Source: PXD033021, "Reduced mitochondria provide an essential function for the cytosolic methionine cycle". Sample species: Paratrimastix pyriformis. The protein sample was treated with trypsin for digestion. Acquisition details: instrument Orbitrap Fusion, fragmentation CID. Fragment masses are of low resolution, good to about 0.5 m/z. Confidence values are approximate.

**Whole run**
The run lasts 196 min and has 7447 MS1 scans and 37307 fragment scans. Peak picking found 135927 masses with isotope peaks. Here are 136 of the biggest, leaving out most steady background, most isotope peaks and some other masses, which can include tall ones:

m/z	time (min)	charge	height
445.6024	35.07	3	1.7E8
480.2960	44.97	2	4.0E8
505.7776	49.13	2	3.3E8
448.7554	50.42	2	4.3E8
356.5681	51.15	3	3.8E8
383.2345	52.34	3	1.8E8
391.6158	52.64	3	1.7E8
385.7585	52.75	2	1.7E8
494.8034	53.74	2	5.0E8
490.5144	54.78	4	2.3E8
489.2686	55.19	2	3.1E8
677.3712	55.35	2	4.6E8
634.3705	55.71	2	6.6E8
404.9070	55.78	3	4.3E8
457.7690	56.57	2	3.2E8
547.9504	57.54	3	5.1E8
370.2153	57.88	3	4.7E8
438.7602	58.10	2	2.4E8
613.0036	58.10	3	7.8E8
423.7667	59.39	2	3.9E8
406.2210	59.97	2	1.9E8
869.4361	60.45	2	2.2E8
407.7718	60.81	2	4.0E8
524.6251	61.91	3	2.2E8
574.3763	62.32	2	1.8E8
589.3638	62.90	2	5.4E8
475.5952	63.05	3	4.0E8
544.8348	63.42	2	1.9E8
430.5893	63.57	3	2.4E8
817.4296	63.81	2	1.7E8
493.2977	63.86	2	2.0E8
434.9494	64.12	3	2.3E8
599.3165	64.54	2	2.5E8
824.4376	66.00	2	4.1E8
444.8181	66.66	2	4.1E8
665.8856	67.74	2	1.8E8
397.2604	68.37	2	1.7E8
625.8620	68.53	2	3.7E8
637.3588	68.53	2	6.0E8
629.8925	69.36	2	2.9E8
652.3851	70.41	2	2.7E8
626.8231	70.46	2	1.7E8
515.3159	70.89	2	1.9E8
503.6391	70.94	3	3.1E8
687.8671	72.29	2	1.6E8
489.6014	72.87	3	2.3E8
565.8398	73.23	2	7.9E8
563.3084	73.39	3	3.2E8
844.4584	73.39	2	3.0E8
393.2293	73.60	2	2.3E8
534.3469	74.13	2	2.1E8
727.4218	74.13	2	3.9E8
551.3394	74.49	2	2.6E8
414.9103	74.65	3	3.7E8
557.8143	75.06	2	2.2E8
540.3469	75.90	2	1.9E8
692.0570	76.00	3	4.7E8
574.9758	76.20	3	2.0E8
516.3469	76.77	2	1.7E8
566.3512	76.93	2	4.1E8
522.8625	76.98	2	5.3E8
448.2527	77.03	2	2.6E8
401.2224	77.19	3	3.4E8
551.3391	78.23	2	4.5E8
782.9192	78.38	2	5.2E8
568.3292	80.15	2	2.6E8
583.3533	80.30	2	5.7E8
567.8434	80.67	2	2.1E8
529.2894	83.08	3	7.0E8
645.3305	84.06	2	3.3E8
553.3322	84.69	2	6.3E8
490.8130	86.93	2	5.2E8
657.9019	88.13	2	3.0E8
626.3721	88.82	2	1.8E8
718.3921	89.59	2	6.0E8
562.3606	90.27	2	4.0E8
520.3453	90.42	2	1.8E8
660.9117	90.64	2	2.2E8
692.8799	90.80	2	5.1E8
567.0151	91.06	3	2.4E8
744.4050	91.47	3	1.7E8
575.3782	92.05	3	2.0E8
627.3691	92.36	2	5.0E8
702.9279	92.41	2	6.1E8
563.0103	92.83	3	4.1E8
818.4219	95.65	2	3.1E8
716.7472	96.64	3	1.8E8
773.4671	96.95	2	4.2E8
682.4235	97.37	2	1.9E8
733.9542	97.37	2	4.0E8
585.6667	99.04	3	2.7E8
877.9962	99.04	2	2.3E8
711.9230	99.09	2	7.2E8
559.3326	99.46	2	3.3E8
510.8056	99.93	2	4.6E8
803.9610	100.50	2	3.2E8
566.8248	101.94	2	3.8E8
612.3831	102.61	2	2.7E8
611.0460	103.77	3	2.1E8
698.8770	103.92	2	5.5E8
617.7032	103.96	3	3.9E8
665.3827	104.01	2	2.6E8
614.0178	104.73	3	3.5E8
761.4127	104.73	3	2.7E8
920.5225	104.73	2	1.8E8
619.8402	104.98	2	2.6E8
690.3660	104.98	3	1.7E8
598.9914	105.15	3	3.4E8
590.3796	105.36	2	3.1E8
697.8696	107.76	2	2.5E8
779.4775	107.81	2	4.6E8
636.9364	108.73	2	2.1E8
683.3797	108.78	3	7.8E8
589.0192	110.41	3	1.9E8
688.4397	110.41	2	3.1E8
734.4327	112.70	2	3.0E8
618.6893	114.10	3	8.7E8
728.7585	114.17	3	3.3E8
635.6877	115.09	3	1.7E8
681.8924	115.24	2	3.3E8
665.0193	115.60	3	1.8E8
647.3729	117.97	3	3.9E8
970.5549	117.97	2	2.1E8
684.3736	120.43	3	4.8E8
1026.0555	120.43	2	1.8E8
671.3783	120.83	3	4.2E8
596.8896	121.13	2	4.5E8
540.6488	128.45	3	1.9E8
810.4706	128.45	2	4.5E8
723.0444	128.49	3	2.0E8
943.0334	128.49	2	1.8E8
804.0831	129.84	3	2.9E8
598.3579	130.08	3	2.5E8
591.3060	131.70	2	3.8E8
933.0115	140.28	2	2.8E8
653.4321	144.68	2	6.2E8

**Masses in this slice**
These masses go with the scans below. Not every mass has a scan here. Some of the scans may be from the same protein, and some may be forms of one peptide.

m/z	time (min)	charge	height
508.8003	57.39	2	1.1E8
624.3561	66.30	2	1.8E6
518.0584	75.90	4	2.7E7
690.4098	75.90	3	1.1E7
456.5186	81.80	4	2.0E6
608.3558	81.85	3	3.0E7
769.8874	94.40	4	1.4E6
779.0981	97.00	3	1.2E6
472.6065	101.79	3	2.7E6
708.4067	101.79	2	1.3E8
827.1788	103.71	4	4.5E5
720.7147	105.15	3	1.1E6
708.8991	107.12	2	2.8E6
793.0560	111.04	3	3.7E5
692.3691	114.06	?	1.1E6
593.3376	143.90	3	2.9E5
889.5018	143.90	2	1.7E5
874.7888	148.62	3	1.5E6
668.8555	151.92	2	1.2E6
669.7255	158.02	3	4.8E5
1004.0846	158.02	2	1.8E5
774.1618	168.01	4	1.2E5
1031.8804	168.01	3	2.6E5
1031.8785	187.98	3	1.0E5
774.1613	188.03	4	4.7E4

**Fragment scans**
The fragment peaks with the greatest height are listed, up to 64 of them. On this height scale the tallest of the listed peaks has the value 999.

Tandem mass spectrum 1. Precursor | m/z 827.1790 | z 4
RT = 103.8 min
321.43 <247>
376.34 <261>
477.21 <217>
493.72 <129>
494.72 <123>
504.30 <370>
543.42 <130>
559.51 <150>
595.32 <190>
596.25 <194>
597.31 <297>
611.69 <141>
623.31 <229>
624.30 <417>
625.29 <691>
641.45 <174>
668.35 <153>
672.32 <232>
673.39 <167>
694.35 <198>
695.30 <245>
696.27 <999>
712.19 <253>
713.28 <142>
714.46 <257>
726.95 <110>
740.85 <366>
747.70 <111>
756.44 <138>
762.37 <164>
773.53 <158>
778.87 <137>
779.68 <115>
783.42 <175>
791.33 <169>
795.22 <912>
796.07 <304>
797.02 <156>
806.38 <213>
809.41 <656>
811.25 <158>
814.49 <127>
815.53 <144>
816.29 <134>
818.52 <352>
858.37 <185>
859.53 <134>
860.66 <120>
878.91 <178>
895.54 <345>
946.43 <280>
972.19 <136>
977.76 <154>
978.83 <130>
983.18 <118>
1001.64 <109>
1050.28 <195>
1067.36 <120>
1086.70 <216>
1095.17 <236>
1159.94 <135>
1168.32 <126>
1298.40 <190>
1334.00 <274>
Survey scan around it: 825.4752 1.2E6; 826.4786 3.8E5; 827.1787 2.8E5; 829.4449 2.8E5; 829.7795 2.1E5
Shortlist:
* (+229.16)-EAIEWLDSNQTAEK(+229.16)DEFEAHQK(+229.16): 0.99
Annotated peaks:
* 321.43 = y3²⁺
* 376.34 = y1
* 504.30 = y2
* 543.42 = b3
* 559.51 = y7²⁺
* 623.31 = y3-H2O
* 624.30 = y3-NH3
* 641.45 = y3
* 672.32 = b4
* 694.35 = y4-H2O
* 695.30 = y4-NH3
* 740.85 = y15³⁺
* 858.37 = b5
* 878.91 = y18³⁺
* 895.54 = y11²⁺
* 946.43 = y12²⁺
* 1067.36 = y14²⁺
* 1095.17 = b15²⁺
* 1168.32 = y16²⁺

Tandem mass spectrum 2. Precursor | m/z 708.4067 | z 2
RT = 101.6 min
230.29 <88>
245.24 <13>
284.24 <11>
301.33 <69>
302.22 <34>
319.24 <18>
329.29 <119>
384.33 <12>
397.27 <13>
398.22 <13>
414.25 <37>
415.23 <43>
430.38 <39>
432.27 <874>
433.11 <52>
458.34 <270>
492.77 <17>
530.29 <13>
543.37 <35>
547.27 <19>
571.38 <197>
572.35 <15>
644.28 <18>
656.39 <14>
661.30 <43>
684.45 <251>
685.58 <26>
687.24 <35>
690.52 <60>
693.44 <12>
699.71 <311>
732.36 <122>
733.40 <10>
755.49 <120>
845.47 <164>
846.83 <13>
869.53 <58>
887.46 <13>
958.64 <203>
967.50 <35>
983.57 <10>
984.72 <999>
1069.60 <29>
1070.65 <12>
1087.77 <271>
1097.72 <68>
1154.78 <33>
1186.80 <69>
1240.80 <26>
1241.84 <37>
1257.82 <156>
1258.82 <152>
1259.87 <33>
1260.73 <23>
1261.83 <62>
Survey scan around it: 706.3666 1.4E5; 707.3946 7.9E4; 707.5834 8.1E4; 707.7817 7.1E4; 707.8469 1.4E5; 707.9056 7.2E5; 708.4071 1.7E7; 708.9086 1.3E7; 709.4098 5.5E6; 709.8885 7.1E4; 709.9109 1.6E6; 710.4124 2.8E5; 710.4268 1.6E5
Shortlist:
* (+229.16)-VEIIANDLGSR: 0.99
Annotated peaks:
* 329.29 = b1
* 415.23 = y4-NH3
* 430.38 = a2
* 432.27 = y4
* 433.11 = y4 13C
* 458.34 = b2
* 543.37 = a3
* 571.38 = b3
* 572.35 = b3 13C
* 661.30 = y6
* 684.45 = b4
* 685.58 = b4 13C
* 699.71 = prec-H2O²⁺
* 732.36 = y7
* 733.40 = y7 13C
* 755.49 = b5
* 845.47 = y8
* 869.53 = b6
* 958.64 = y9
* 967.50 = b7-NH3
* 984.72 = b7
* 1069.60 = y10-H2O
* 1087.77 = y10
* 1097.72 = b8
* 1154.78 = b9
* 1241.84 = b10

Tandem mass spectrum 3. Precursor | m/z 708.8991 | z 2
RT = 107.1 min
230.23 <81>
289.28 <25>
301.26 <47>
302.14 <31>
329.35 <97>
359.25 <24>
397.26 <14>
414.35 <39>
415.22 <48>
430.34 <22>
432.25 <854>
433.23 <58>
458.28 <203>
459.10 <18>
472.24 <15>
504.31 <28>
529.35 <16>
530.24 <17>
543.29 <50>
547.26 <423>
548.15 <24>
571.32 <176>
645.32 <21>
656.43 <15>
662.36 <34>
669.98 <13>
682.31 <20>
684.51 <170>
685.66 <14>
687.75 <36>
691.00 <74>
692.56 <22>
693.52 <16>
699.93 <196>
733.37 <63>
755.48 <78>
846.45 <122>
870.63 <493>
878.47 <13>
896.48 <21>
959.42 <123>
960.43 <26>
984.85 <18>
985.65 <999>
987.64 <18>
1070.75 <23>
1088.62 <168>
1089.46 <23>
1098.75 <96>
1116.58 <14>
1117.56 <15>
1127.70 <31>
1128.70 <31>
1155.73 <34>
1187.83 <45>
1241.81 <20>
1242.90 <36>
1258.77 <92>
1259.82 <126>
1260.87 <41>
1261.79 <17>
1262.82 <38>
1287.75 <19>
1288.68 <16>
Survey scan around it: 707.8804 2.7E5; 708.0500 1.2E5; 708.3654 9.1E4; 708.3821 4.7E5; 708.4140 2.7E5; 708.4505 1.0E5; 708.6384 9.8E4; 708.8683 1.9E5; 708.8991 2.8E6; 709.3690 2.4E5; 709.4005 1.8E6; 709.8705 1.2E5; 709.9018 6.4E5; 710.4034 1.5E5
Compared with scan 2, the neutral mass is about 0.98 Da heavier. The peaks in common include scan 2's b1, b2, b3, b4, b5 and y4.
Shortlist:
* (+229.16)-VEIIAN(+0.98)DLGSR: 0.99
Annotated peaks:
* 329.35 = b1
* 414.35 = y4-H2O
* 415.22 = y4-NH3
* 430.34 = a2
* 432.25 = y4
* 433.23 = y4 13C
* 458.28 = b2
* 459.10 = b2 13C
* 543.29 = a3
* 547.26 = y5
* 548.15 = y5 13C
* 571.32 = b3
* 645.32 = y6-NH3
* 662.36 = y6
* 684.51 = b4
* 685.66 = b4 13C
* 699.93 = prec-H2O²⁺
* 733.37 = y7
* 755.48 = b5
* 846.45 = y8
* 870.63 = b6
* 959.42 = y9
* 960.43 = y9 13C
* 985.65 = b7
* 1088.62 = y10
* 1089.46 = y10 13C
* 1098.75 = b8
* 1127.70 = a9
* 1155.73 = b9

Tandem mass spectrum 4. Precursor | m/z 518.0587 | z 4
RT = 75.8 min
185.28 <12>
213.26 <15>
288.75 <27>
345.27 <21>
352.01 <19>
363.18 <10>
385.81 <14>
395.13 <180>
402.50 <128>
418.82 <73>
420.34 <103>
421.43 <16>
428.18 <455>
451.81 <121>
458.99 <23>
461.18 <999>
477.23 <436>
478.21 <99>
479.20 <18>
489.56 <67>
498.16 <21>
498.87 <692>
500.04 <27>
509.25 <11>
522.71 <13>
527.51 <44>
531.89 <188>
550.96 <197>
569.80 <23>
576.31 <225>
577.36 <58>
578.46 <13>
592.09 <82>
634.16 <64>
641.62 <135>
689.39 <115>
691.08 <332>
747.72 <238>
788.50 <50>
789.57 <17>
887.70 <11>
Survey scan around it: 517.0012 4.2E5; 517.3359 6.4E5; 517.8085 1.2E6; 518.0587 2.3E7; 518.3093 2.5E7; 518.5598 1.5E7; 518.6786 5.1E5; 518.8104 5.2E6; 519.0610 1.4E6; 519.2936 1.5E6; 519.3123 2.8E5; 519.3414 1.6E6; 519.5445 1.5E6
Shortlist:
* (+229.16)-K(+229.16)TDLHEVVLVGGSTR: 0.99
Annotated peaks:
* 288.75 = y6²⁺
* 363.18 = y3
* 395.13 = y8²⁺
* 402.50 = b3²⁺
* 420.34 = y4
* 421.43 = y4 13C
* 428.18 = b7³⁺
* 458.99 = b4²⁺
* 461.18 = b8³⁺ or y13³⁺
* 477.23 = y5
* 478.21 = y5 13C
* 498.87 = b9³⁺
* 527.51 = b5²⁺
* 531.89 = b10³⁺
* 550.96 = b11³⁺
* 569.80 = b12³⁺
* 576.31 = y6
* 592.09 = b6²⁺
* 634.16 = y12²⁺
* 641.62 = b7²⁺
* 689.39 = y7
* 691.08 = b8²⁺
* 747.72 = b9²⁺
* 788.50 = y8
* 789.57 = y8 13C

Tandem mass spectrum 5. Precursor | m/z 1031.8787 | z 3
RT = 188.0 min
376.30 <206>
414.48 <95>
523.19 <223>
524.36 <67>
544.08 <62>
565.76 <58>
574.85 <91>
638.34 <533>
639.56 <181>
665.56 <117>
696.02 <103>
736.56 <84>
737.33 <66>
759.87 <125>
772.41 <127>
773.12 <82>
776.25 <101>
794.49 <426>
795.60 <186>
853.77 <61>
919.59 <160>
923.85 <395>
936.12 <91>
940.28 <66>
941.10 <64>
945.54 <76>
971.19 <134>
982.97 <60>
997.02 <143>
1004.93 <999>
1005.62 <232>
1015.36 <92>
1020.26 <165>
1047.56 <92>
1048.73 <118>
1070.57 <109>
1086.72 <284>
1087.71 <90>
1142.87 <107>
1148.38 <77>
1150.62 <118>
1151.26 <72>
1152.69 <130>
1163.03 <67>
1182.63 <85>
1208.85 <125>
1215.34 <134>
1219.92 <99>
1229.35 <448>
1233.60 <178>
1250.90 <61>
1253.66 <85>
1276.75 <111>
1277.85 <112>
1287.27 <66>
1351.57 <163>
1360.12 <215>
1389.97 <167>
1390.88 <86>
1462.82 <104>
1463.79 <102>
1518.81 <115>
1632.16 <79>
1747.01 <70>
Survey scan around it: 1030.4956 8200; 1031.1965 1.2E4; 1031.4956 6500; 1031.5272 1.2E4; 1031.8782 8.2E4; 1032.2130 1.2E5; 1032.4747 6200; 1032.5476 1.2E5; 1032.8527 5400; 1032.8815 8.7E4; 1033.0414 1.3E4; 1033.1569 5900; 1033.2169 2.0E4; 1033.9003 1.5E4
Shortlist:
* (+229.16)-IALSSAFQTQIELDNFYEGVDFK(+229.16): 0.99
Annotated peaks:
* 376.30 = y1
* 414.48 = b2
* 523.19 = y2
* 524.36 = y2 13C
* 544.08 = y7²⁺
* 638.34 = y3
* 759.87 = b12²⁺
* 772.41 = b6
* 794.49 = y5
* 795.60 = y5 13C
* 919.59 = b7
* 923.85 = y6
* 1004.93 = b16²⁺
* 1047.56 = b8
* 1086.72 = y7
* 1087.71 = y7 13C
* 1150.62 = b18²⁺
* 1152.69 = y17-H2O²⁺
* 1219.92 = b20-H2O²⁺
* 1233.60 = y8
* 1276.75 = b10
* 1360.12 = b22²⁺
* 1389.97 = b11
* 1390.88 = b11 13C
* 1462.82 = y10
* 1463.79 = y10 13C
* 1518.81 = b12
* 1632.16 = b13
* 1747.01 = b14

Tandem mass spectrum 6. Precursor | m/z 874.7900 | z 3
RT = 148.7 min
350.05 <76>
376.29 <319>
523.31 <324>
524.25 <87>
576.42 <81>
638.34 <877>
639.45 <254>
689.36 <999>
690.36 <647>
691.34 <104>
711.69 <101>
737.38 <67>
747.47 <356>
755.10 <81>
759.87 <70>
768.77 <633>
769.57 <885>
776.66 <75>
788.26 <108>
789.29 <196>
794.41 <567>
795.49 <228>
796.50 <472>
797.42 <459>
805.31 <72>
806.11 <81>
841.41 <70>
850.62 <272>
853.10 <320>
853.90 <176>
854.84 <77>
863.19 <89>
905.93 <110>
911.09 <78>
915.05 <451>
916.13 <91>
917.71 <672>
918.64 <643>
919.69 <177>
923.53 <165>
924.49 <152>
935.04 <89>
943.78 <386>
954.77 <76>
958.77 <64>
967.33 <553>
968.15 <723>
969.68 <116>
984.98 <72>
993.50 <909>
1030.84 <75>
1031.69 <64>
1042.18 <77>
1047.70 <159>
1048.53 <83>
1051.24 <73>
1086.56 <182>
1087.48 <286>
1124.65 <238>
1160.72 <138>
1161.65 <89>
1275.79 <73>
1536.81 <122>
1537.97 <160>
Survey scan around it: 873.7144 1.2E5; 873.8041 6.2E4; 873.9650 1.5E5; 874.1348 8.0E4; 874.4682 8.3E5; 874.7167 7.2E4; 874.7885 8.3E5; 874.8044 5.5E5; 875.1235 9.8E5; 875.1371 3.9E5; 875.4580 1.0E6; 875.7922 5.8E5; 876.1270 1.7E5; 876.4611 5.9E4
Compared with scan 5, the neutral mass is about 471.27 Da lighter. Shared peaks include that scan's y1, y2, y3, y5, y6 and y7. Shifted by that mass, divided by the ion's charge: that scan's b8 to 576.42 (b3 here), b10 to 805.31 (b5 here), b13 to 1160.72 (b8 here), b14 to 1275.79 (b9 here), b18²⁺ to 915.05 (b13²⁺ here).
Shortlist:
* (+229.16)-AFQTQIELDNFYEGVDFK(+229.16): 0.99
Annotated peaks:
* 376.29 = y1
* 523.31 = y2
* 524.25 = y2 13C
* 576.42 = b3
* 638.34 = y3
* 639.45 = y3 13C
* 737.38 = y4
* 759.87 = b11-H2O²⁺
* 768.77 = b11²⁺
* 794.41 = y5
* 795.49 = y5 13C
* 805.31 = b5
* 841.41 = b12-H2O²⁺
* 850.62 = b12²⁺
* 853.10 = y12²⁺
* 905.93 = b13-H2O²⁺
* 915.05 = b13²⁺
* 923.53 = y6
* 943.78 = b14²⁺
* 1086.56 = y7
* 1160.72 = b8
* 1275.79 = b9
* 1536.81 = b11

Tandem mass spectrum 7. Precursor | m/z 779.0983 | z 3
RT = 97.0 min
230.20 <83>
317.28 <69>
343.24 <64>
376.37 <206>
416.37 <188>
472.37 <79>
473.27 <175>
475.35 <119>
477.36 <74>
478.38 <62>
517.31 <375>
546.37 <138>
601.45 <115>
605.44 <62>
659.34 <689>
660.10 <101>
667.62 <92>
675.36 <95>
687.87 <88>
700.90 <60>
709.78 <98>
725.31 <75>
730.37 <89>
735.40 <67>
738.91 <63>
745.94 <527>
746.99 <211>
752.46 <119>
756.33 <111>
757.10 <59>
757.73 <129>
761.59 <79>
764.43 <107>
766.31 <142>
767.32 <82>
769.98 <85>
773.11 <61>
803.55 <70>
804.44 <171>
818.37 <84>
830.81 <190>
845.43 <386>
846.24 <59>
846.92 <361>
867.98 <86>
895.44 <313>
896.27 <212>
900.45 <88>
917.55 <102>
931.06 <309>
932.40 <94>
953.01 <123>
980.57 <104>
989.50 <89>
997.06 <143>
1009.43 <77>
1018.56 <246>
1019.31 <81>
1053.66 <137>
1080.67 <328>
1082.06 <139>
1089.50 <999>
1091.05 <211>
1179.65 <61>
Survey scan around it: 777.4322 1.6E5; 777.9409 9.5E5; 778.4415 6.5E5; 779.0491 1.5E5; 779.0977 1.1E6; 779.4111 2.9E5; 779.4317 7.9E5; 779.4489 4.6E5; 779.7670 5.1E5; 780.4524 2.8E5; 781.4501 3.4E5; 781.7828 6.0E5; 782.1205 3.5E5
Shortlist:
* (+229.16)-LEEEDK(+229.16)N(+0.98)TIEEAVK(+229.16): 0.99
Annotated peaks:
* 343.24 = b1
* 376.37 = y1
* 472.37 = b2
* 475.35 = y2
* 546.37 = y3
* 601.45 = b3
* 659.34 = b7²⁺
* 675.36 = y4
* 700.90 = b8-H2O²⁺
* 709.78 = b8²⁺
* 730.37 = b4
* 745.94 = y9²⁺
* 766.31 = b9²⁺
* 773.11 = prec-H2O³⁺
* 803.55 = y10²⁺
* 804.44 = y5
* 830.81 = b10²⁺
* 845.43 = b5
* 846.24 = b5 13C
* 867.98 = y11²⁺
* 895.44 = b11²⁺
* 917.55 = y6
* 931.06 = b12²⁺
* 932.40 = y12²⁺
* 980.57 = b13²⁺
* 997.06 = y13²⁺
* 1018.56 = y7

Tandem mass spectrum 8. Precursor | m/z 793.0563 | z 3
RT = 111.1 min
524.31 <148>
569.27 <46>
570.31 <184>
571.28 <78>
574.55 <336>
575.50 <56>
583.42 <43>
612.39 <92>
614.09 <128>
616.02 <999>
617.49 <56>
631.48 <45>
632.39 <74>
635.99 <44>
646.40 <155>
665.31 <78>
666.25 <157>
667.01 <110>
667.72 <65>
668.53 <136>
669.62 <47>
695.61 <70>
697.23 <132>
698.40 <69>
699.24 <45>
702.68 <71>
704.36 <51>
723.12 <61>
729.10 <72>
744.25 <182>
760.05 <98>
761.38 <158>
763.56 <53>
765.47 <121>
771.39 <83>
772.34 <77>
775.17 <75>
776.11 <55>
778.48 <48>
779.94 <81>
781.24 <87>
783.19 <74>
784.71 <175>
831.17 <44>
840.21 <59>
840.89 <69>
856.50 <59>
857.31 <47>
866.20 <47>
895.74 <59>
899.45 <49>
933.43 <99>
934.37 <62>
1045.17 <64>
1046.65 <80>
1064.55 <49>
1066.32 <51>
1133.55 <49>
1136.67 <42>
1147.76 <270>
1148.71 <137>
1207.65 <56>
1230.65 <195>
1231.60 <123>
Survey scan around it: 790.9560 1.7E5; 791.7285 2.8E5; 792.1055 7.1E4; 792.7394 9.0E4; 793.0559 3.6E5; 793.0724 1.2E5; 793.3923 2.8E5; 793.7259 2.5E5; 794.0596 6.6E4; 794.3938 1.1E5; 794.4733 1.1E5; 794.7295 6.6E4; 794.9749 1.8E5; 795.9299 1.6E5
Shortlist:
* (+229.16)-TGPSDFVITPPAGQDPDYDR: 0.75
Annotated peaks:
* 574.55 = b9²⁺
* 614.09 = b10-H2O²⁺
* 616.02 = y11²⁺
* 665.31 = y5
* 666.25 = y12²⁺
* 723.12 = y13²⁺
* 933.43 = b7
* 934.37 = b7 13C
* 1046.65 = b8
* 1133.55 = y10
* 1147.76 = b9
* 1148.71 = b9 13C
* 1230.65 = y11
* 1231.60 = y11 13C

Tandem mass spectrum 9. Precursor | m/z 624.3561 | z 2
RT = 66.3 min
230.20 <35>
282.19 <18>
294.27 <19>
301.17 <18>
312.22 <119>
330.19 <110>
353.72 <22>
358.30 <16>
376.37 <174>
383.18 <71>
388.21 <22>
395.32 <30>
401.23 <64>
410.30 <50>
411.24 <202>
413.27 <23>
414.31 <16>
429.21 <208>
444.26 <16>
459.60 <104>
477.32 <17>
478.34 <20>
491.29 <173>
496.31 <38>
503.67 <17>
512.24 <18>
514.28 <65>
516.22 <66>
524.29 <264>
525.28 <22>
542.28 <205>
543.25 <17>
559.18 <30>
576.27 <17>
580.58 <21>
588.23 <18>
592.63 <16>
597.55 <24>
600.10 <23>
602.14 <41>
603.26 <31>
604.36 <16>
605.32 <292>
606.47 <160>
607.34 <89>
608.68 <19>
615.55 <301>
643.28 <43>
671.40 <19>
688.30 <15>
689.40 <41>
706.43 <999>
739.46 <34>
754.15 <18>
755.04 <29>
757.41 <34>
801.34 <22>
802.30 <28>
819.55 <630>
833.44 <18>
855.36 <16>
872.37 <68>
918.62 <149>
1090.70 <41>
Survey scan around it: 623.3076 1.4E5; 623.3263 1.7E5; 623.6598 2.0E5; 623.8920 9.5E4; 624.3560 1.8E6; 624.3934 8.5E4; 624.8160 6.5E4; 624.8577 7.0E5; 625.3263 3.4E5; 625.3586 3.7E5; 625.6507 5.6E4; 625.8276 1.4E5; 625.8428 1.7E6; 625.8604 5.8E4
Shortlist:
* ESIVITNDK(+229.16): 0.99
Annotated peaks:
* 312.22 = b3-H2O
* 330.19 = b3
* 353.72 = y4²⁺
* 376.37 = y1
* 410.30 = y5²⁺
* 411.24 = b4-H2O
* 429.21 = b4
* 459.60 = y6²⁺
* 491.29 = y2
* 514.28 = a5
* 516.22 = y7²⁺
* 524.29 = b5-H2O
* 542.28 = b5
* 543.25 = b5 13C
* 605.32 = y3
* 615.55 = prec-H2O²⁺
* 643.28 = b6
* 689.40 = y4-NH3
* 706.43 = y4
* 739.46 = b7-H2O
* 757.41 = b7
* 819.55 = y5
* 872.37 = b8
* 918.62 = y6

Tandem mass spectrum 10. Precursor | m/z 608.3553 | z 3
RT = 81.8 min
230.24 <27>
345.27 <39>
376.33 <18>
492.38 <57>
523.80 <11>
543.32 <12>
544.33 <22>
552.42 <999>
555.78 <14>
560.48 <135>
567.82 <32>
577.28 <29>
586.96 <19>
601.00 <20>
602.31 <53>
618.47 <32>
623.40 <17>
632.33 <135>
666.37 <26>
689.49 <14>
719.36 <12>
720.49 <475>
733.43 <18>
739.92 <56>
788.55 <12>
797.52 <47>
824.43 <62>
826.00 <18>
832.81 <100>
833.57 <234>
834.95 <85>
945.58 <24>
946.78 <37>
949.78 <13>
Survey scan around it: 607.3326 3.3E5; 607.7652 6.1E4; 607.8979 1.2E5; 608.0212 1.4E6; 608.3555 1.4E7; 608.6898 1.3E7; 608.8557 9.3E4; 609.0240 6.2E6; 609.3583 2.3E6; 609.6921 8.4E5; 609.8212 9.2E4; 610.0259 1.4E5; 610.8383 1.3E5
Shortlist:
* (+229.16)-DFLN(+0.98)GK(+229.16)EPSK(+229.16): 0.98
Annotated peaks:
* 345.27 = b1
* 492.38 = b2
* 552.42 = y6²⁺
* 560.48 = y3
* 567.82 = b6²⁺
* 632.33 = b7²⁺
* 666.37 = y8²⁺
* 720.49 = b4
* 739.92 = y9²⁺

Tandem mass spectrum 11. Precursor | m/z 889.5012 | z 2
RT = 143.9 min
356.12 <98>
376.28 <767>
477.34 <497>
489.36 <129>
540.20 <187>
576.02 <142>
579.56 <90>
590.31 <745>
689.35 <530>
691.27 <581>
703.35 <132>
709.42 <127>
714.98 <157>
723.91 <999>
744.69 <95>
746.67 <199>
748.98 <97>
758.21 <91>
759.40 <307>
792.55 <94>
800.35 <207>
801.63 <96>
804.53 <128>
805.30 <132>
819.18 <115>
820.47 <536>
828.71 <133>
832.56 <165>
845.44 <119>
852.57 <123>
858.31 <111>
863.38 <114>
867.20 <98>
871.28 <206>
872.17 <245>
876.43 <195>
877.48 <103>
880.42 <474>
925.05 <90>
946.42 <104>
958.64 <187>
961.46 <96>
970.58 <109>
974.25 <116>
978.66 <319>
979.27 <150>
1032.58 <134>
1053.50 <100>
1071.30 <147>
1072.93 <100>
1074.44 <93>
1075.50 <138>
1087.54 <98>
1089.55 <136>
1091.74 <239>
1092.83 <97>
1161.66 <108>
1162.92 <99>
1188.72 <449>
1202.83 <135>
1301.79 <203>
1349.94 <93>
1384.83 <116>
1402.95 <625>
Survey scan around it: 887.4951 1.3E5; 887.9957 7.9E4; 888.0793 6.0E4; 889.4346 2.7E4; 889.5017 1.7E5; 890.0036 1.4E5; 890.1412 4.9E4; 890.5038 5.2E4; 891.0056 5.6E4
Shortlist:
* LFAPEELSAMVLTK(+229.16): 0.99
Annotated peaks:
* 376.28 = y1
* 477.34 = y2
* 540.20 = b5-H2O
* 590.31 = y3
* 689.35 = y4
* 723.91 = y11²⁺
* 759.40 = y12²⁺
* 800.35 = b7
* 820.47 = y5
* 880.42 = prec-H2O²⁺
* 958.64 = b9
* 978.66 = y7
* 1089.55 = b10
* 1091.74 = y8
* 1092.83 = y8 13C
* 1188.72 = b11
* 1202.83 = y9-H2O
* 1301.79 = b12
* 1349.94 = y10
* 1384.83 = b13-H2O
* 1402.95 = b13

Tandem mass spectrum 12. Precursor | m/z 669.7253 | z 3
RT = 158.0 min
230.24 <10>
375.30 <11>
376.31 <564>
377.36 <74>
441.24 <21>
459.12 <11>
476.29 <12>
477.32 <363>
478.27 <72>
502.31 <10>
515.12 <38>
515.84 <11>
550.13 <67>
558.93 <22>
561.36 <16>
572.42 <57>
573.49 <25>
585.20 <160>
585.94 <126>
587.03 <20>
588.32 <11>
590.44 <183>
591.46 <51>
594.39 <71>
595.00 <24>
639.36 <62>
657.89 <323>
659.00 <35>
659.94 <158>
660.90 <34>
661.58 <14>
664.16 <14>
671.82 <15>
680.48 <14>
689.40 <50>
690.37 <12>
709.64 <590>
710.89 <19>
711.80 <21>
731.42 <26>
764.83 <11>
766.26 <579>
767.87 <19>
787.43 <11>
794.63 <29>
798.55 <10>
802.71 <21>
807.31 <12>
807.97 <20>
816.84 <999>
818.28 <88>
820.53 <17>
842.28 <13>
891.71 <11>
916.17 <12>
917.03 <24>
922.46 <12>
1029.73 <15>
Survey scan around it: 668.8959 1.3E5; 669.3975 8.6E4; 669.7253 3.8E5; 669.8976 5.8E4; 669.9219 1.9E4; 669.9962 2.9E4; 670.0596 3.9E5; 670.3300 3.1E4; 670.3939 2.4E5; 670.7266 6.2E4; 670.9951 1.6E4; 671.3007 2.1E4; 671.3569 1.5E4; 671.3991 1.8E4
Against scan 11, the neutral mass is about 229.17 Da heavier. Recurring here: that scan's y1, y2, y3 and y4.
Shortlist:
* (+229.16)-LFAPEELSAMVLTK(+229.16): 0.99
Annotated peaks:
* 376.31 = y1
* 377.36 = y1 13C
* 477.32 = y2
* 478.27 = y2 13C
* 558.93 = b8²⁺
* 572.42 = y3-H2O
* 573.49 = y3-H2O 13C
* 585.20 = b9-H2O²⁺
* 590.44 = y3
* 591.46 = y3 13C
* 594.39 = b9²⁺
* 659.94 = b10²⁺
* 689.40 = y4
* 690.37 = y4 13C
* 709.64 = b11²⁺
* 766.26 = b12²⁺
* 816.84 = b13²⁺

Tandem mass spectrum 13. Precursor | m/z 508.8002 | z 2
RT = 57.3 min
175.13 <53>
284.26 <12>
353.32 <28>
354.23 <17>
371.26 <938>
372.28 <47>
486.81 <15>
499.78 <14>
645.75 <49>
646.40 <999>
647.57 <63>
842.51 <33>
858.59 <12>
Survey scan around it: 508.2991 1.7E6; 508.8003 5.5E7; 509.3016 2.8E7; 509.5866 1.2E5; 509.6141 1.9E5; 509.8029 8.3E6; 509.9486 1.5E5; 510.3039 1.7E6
Shortlist:
* (+229.16)-STLDPVR: 0.80
Annotated peaks:
* 175.13 = y1
* 353.32 = y3-H2O
* 371.26 = y3
* 372.28 = y3 13C
* 646.40 = b4
* 647.57 = b4 13C
* 842.51 = b6

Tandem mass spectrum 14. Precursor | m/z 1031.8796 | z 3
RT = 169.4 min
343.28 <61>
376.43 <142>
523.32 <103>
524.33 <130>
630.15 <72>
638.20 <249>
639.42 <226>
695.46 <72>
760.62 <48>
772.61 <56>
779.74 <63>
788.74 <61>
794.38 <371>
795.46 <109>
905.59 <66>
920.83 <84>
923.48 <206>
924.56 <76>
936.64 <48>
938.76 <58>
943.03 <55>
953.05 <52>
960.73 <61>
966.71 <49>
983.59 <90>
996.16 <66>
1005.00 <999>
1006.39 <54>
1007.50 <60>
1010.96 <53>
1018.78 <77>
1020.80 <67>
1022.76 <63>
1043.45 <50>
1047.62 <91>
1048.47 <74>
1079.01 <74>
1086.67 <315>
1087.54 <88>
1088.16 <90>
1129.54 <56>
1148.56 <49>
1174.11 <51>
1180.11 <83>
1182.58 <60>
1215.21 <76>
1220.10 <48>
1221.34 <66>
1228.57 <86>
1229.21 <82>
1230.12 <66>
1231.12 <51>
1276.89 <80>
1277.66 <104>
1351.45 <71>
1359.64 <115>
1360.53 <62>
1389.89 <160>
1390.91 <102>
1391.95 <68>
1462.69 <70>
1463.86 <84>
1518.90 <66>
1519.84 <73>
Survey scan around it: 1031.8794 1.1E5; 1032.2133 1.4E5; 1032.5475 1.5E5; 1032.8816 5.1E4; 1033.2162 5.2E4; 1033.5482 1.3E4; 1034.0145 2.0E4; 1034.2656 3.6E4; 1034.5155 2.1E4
Same precursor as scan 5, but 19 min earlier. Recurring here: scan 5's b22²⁺, y1, y2, y3, y5, y6, y7 and y10.
Shortlist:
* (+229.16)-IALSSAFQTQIELDNFYEGVDFK(+229.16): 0.99
Annotated peaks:
* 343.28 = b1
* 376.43 = y1
* 523.32 = y2
* 524.33 = b8²⁺
* 638.20 = y3
* 695.46 = b11²⁺
* 772.61 = b6
* 788.74 = y11²⁺
* 794.38 = y5
* 795.46 = y5 13C
* 905.59 = y6-H2O
* 923.48 = y6
* 924.56 = y6 13C
* 1005.00 = b16²⁺
* 1047.62 = b8
* 1048.47 = b8 13C
* 1086.67 = y7
* 1087.54 = y7 13C
* 1088.16 = y16²⁺
* 1148.56 = b9
* 1228.57 = b20²⁺
* 1276.89 = b10
* 1359.64 = b22²⁺
* 1389.89 = b11
* 1390.91 = b11 13C
* 1462.69 = y10
* 1518.90 = b12
* 1519.84 = b12 13C

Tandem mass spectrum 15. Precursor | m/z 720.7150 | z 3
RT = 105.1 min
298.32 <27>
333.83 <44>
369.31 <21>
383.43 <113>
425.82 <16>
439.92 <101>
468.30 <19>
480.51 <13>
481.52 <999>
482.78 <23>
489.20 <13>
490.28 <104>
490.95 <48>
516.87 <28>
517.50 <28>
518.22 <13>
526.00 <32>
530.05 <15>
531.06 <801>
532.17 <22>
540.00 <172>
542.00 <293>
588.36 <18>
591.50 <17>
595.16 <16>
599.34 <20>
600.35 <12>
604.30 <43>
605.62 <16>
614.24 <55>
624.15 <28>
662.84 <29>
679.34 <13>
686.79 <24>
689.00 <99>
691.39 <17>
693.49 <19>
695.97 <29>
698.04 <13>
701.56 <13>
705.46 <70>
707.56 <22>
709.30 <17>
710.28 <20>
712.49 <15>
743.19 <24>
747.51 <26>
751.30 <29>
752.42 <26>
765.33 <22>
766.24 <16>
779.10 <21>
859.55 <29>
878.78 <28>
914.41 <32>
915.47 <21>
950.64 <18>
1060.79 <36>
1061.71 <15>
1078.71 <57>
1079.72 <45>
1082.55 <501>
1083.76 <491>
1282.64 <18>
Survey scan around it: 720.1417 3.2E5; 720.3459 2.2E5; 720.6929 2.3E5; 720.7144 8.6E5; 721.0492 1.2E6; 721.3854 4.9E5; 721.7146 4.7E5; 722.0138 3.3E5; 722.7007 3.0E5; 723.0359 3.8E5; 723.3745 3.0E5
Shortlist:
* (+229.16)-VEHAVITVPAYFN(+0.98)DAQR: 0.90
* (+229.16)-VEHAVITVPAYFNDAQ(+0.98)R: 0.05
Positional isomers that this scan does not fully resolve.
Annotated peaks (top candidate):
* 298.32 = b3²⁺
* 333.83 = b4²⁺
* 383.43 = b5²⁺
* 439.92 = b6²⁺
* 481.52 = b7-H2O²⁺
* 490.28 = b7²⁺
* 531.06 = b8-H2O²⁺
* 540.00 = b8²⁺
* 542.00 = y9²⁺
* 604.30 = y5
* 624.15 = b10²⁺
* 705.46 = b11²⁺
* 747.51 = b5-H2O
* 751.30 = y6
* 779.10 = b12²⁺
* 914.41 = y7
* 915.47 = y7 13C
* 1078.71 = b8
* 1079.72 = b8 13C
* 1082.55 = y9
* 1282.64 = y11

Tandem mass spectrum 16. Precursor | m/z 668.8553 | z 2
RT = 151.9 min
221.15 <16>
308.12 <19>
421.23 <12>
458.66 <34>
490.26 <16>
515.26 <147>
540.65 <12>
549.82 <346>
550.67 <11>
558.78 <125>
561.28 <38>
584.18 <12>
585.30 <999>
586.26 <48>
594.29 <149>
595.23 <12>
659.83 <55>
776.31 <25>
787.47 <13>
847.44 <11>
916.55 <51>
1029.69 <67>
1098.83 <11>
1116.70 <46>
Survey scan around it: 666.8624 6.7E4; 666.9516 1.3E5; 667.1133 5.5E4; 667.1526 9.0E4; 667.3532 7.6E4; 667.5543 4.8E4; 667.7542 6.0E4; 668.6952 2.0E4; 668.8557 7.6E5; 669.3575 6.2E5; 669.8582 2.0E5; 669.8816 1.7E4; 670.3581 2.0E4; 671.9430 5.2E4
Shortlist:
* (+229.16)-LFAPEELSAM: 0.90
Annotated peaks:
* 221.15 = y2
* 308.12 = y3
* 421.23 = y4
* 561.28 = b3
* 659.83 = prec-H2O²⁺
* 776.31 = y7
* 787.47 = b5
* 916.55 = b6
* 1029.69 = b7
* 1116.70 = b8

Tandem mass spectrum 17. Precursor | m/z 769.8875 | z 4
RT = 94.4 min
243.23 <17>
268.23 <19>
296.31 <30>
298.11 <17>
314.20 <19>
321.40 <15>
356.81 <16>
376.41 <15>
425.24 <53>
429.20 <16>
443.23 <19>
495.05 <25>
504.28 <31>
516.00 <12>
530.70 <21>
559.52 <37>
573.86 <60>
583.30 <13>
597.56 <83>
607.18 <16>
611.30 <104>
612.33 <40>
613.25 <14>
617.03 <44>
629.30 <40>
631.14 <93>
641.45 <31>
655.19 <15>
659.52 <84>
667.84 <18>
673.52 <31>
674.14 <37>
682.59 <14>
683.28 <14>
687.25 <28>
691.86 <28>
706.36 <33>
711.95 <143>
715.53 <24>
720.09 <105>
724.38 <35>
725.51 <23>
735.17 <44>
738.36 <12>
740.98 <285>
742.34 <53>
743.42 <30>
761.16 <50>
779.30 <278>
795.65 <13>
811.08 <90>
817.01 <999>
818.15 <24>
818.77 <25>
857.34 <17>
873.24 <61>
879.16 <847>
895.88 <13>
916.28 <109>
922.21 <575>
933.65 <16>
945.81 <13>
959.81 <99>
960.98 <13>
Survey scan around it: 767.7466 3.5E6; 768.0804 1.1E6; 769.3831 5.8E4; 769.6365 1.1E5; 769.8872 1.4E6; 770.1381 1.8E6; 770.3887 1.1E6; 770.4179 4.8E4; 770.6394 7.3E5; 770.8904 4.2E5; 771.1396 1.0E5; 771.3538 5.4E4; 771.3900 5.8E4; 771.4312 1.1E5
Relative to scan 1, this peptide measures about 229.17 Da lighter. The peaks in common include scan 1's y2, y3, y15³⁺ and y18³⁺. Moved by the same mass: that scan's b5 to 629.30.
Shortlist:
* EAIEWLDSNQTAEK(+229.16)DEFEAHQK(+229.16): 0.99
Annotated peaks:
* 425.24 = b4-H2O
* 504.28 = y2
* 597.56 = y11³⁺
* 611.30 = b5-H2O
* 612.33 = b5-H2O 13C
* 617.03 = y8²⁺
* 629.30 = b5
* 631.14 = y12³⁺
* 641.45 = y3
* 711.95 = y14³⁺
* 724.38 = b6-H2O
* 740.98 = y15³⁺
* 742.34 = b6
* 743.42 = b6 13C
* 779.30 = y16³⁺
* 811.08 = y17-H2O³⁺ or y17-NH3³⁺
* 817.01 = y17³⁺
* 879.16 = y18³⁺
* 922.21 = y19³⁺
* 959.81 = y20³⁺

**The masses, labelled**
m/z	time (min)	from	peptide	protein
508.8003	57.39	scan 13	(+229.16)-STLDPVR (uncertain)	Luminal-binding protein 4 (A0ABQ8UTB7), if the peptide is right
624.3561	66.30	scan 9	ESIVITNDK(+229.16)	Luminal-binding protein 4 (A0ABQ8UTB7)
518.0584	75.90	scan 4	(+229.16)-K(+229.16)TDLHEVVLVGGSTR	Luminal-binding protein 4 (A0ABQ8UTB7)
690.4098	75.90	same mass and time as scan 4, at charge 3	(+229.16)-K(+229.16)TDLHEVVLVGGSTR	Luminal-binding protein 4 (A0ABQ8UTB7)
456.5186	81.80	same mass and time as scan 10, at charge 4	(+229.16)-DFLN(+0.98)GK(+229.16)EPSK(+229.16)	Luminal-binding protein 4 (A0ABQ8UTB7)
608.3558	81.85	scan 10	(+229.16)-DFLN(+0.98)GK(+229.16)EPSK(+229.16)	Luminal-binding protein 4 (A0ABQ8UTB7)
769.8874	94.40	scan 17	EAIEWLDSNQTAEK(+229.16)DEFEAHQK(+229.16)	Luminal-binding protein 4 (A0ABQ8UTB7)
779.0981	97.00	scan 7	(+229.16)-LEEEDK(+229.16)N(+0.98)TIEEAVK(+229.16)	Luminal-binding protein 4 (A0ABQ8UTB7)
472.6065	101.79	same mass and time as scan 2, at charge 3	(+229.16)-VEIIANDLGSR	Luminal-binding protein 4 (A0ABQ8UTB7)
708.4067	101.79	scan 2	(+229.16)-VEIIANDLGSR	Luminal-binding protein 4 (A0ABQ8UTB7)
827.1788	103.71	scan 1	(+229.16)-EAIEWLDSNQTAEK(+229.16)DEFEAHQK(+229.16)	Luminal-binding protein 4 (A0ABQ8UTB7)
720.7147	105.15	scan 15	(+229.16)-VEHAVITVPAYFN(+0.98)DAQR (site uncertain)	Luminal-binding protein 4 (A0ABQ8UTB7)
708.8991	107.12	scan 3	(+229.16)-VEIIAN(+0.98)DLGSR	Luminal-binding protein 4 (A0ABQ8UTB7)
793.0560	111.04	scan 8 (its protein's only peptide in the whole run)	(+229.16)-TGPSDFVITPPAGQDPDYDR (uncertain)	DNA mismatch repair protein MutS clamp domain-containing protein (A0ABQ8UF42), if the peptide is right (rests on one peptide)
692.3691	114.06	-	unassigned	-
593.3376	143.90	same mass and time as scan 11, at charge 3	LFAPEELSAMVLTK(+229.16)	Luminal-binding protein 4 (A0ABQ8UTB7)
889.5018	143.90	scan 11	LFAPEELSAMVLTK(+229.16)	Luminal-binding protein 4 (A0ABQ8UTB7)
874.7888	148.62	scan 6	(+229.16)-AFQTQIELDNFYEGVDFK(+229.16)	Luminal-binding protein 4 (A0ABQ8UTB7)
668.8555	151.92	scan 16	(+229.16)-LFAPEELSAM	Luminal-binding protein 4 (A0ABQ8UTB7)
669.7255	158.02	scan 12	(+229.16)-LFAPEELSAMVLTK(+229.16)	Luminal-binding protein 4 (A0ABQ8UTB7)
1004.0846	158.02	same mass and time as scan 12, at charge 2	(+229.16)-LFAPEELSAMVLTK(+229.16)	Luminal-binding protein 4 (A0ABQ8UTB7)
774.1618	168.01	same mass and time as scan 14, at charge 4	(+229.16)-IALSSAFQTQIELDNFYEGVDFK(+229.16)	Luminal-binding protein 4 (A0ABQ8UTB7)
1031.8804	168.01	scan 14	(+229.16)-IALSSAFQTQIELDNFYEGVDFK(+229.16)	Luminal-binding protein 4 (A0ABQ8UTB7)
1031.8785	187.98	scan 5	(+229.16)-IALSSAFQTQIELDNFYEGVDFK(+229.16)	Luminal-binding protein 4 (A0ABQ8UTB7)
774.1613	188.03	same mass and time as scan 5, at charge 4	(+229.16)-IALSSAFQTQIELDNFYEGVDFK(+229.16)	Luminal-binding protein 4 (A0ABQ8UTB7)

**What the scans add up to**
- Scans 1, 2, 3, 4, 5, 6, 7, 9, 10, 11, 12, 14, 15, 16 and 17: 11 peptides of Luminal-binding protein 4 (PAPYR_3039, A0ABQ8UTB7). These scans cover residues 156-166, 244-257, 270-286, 403-425, 459-473, 483-492, 628-636 and 692-727 of its 764 residues. Scan 13 may belong here too.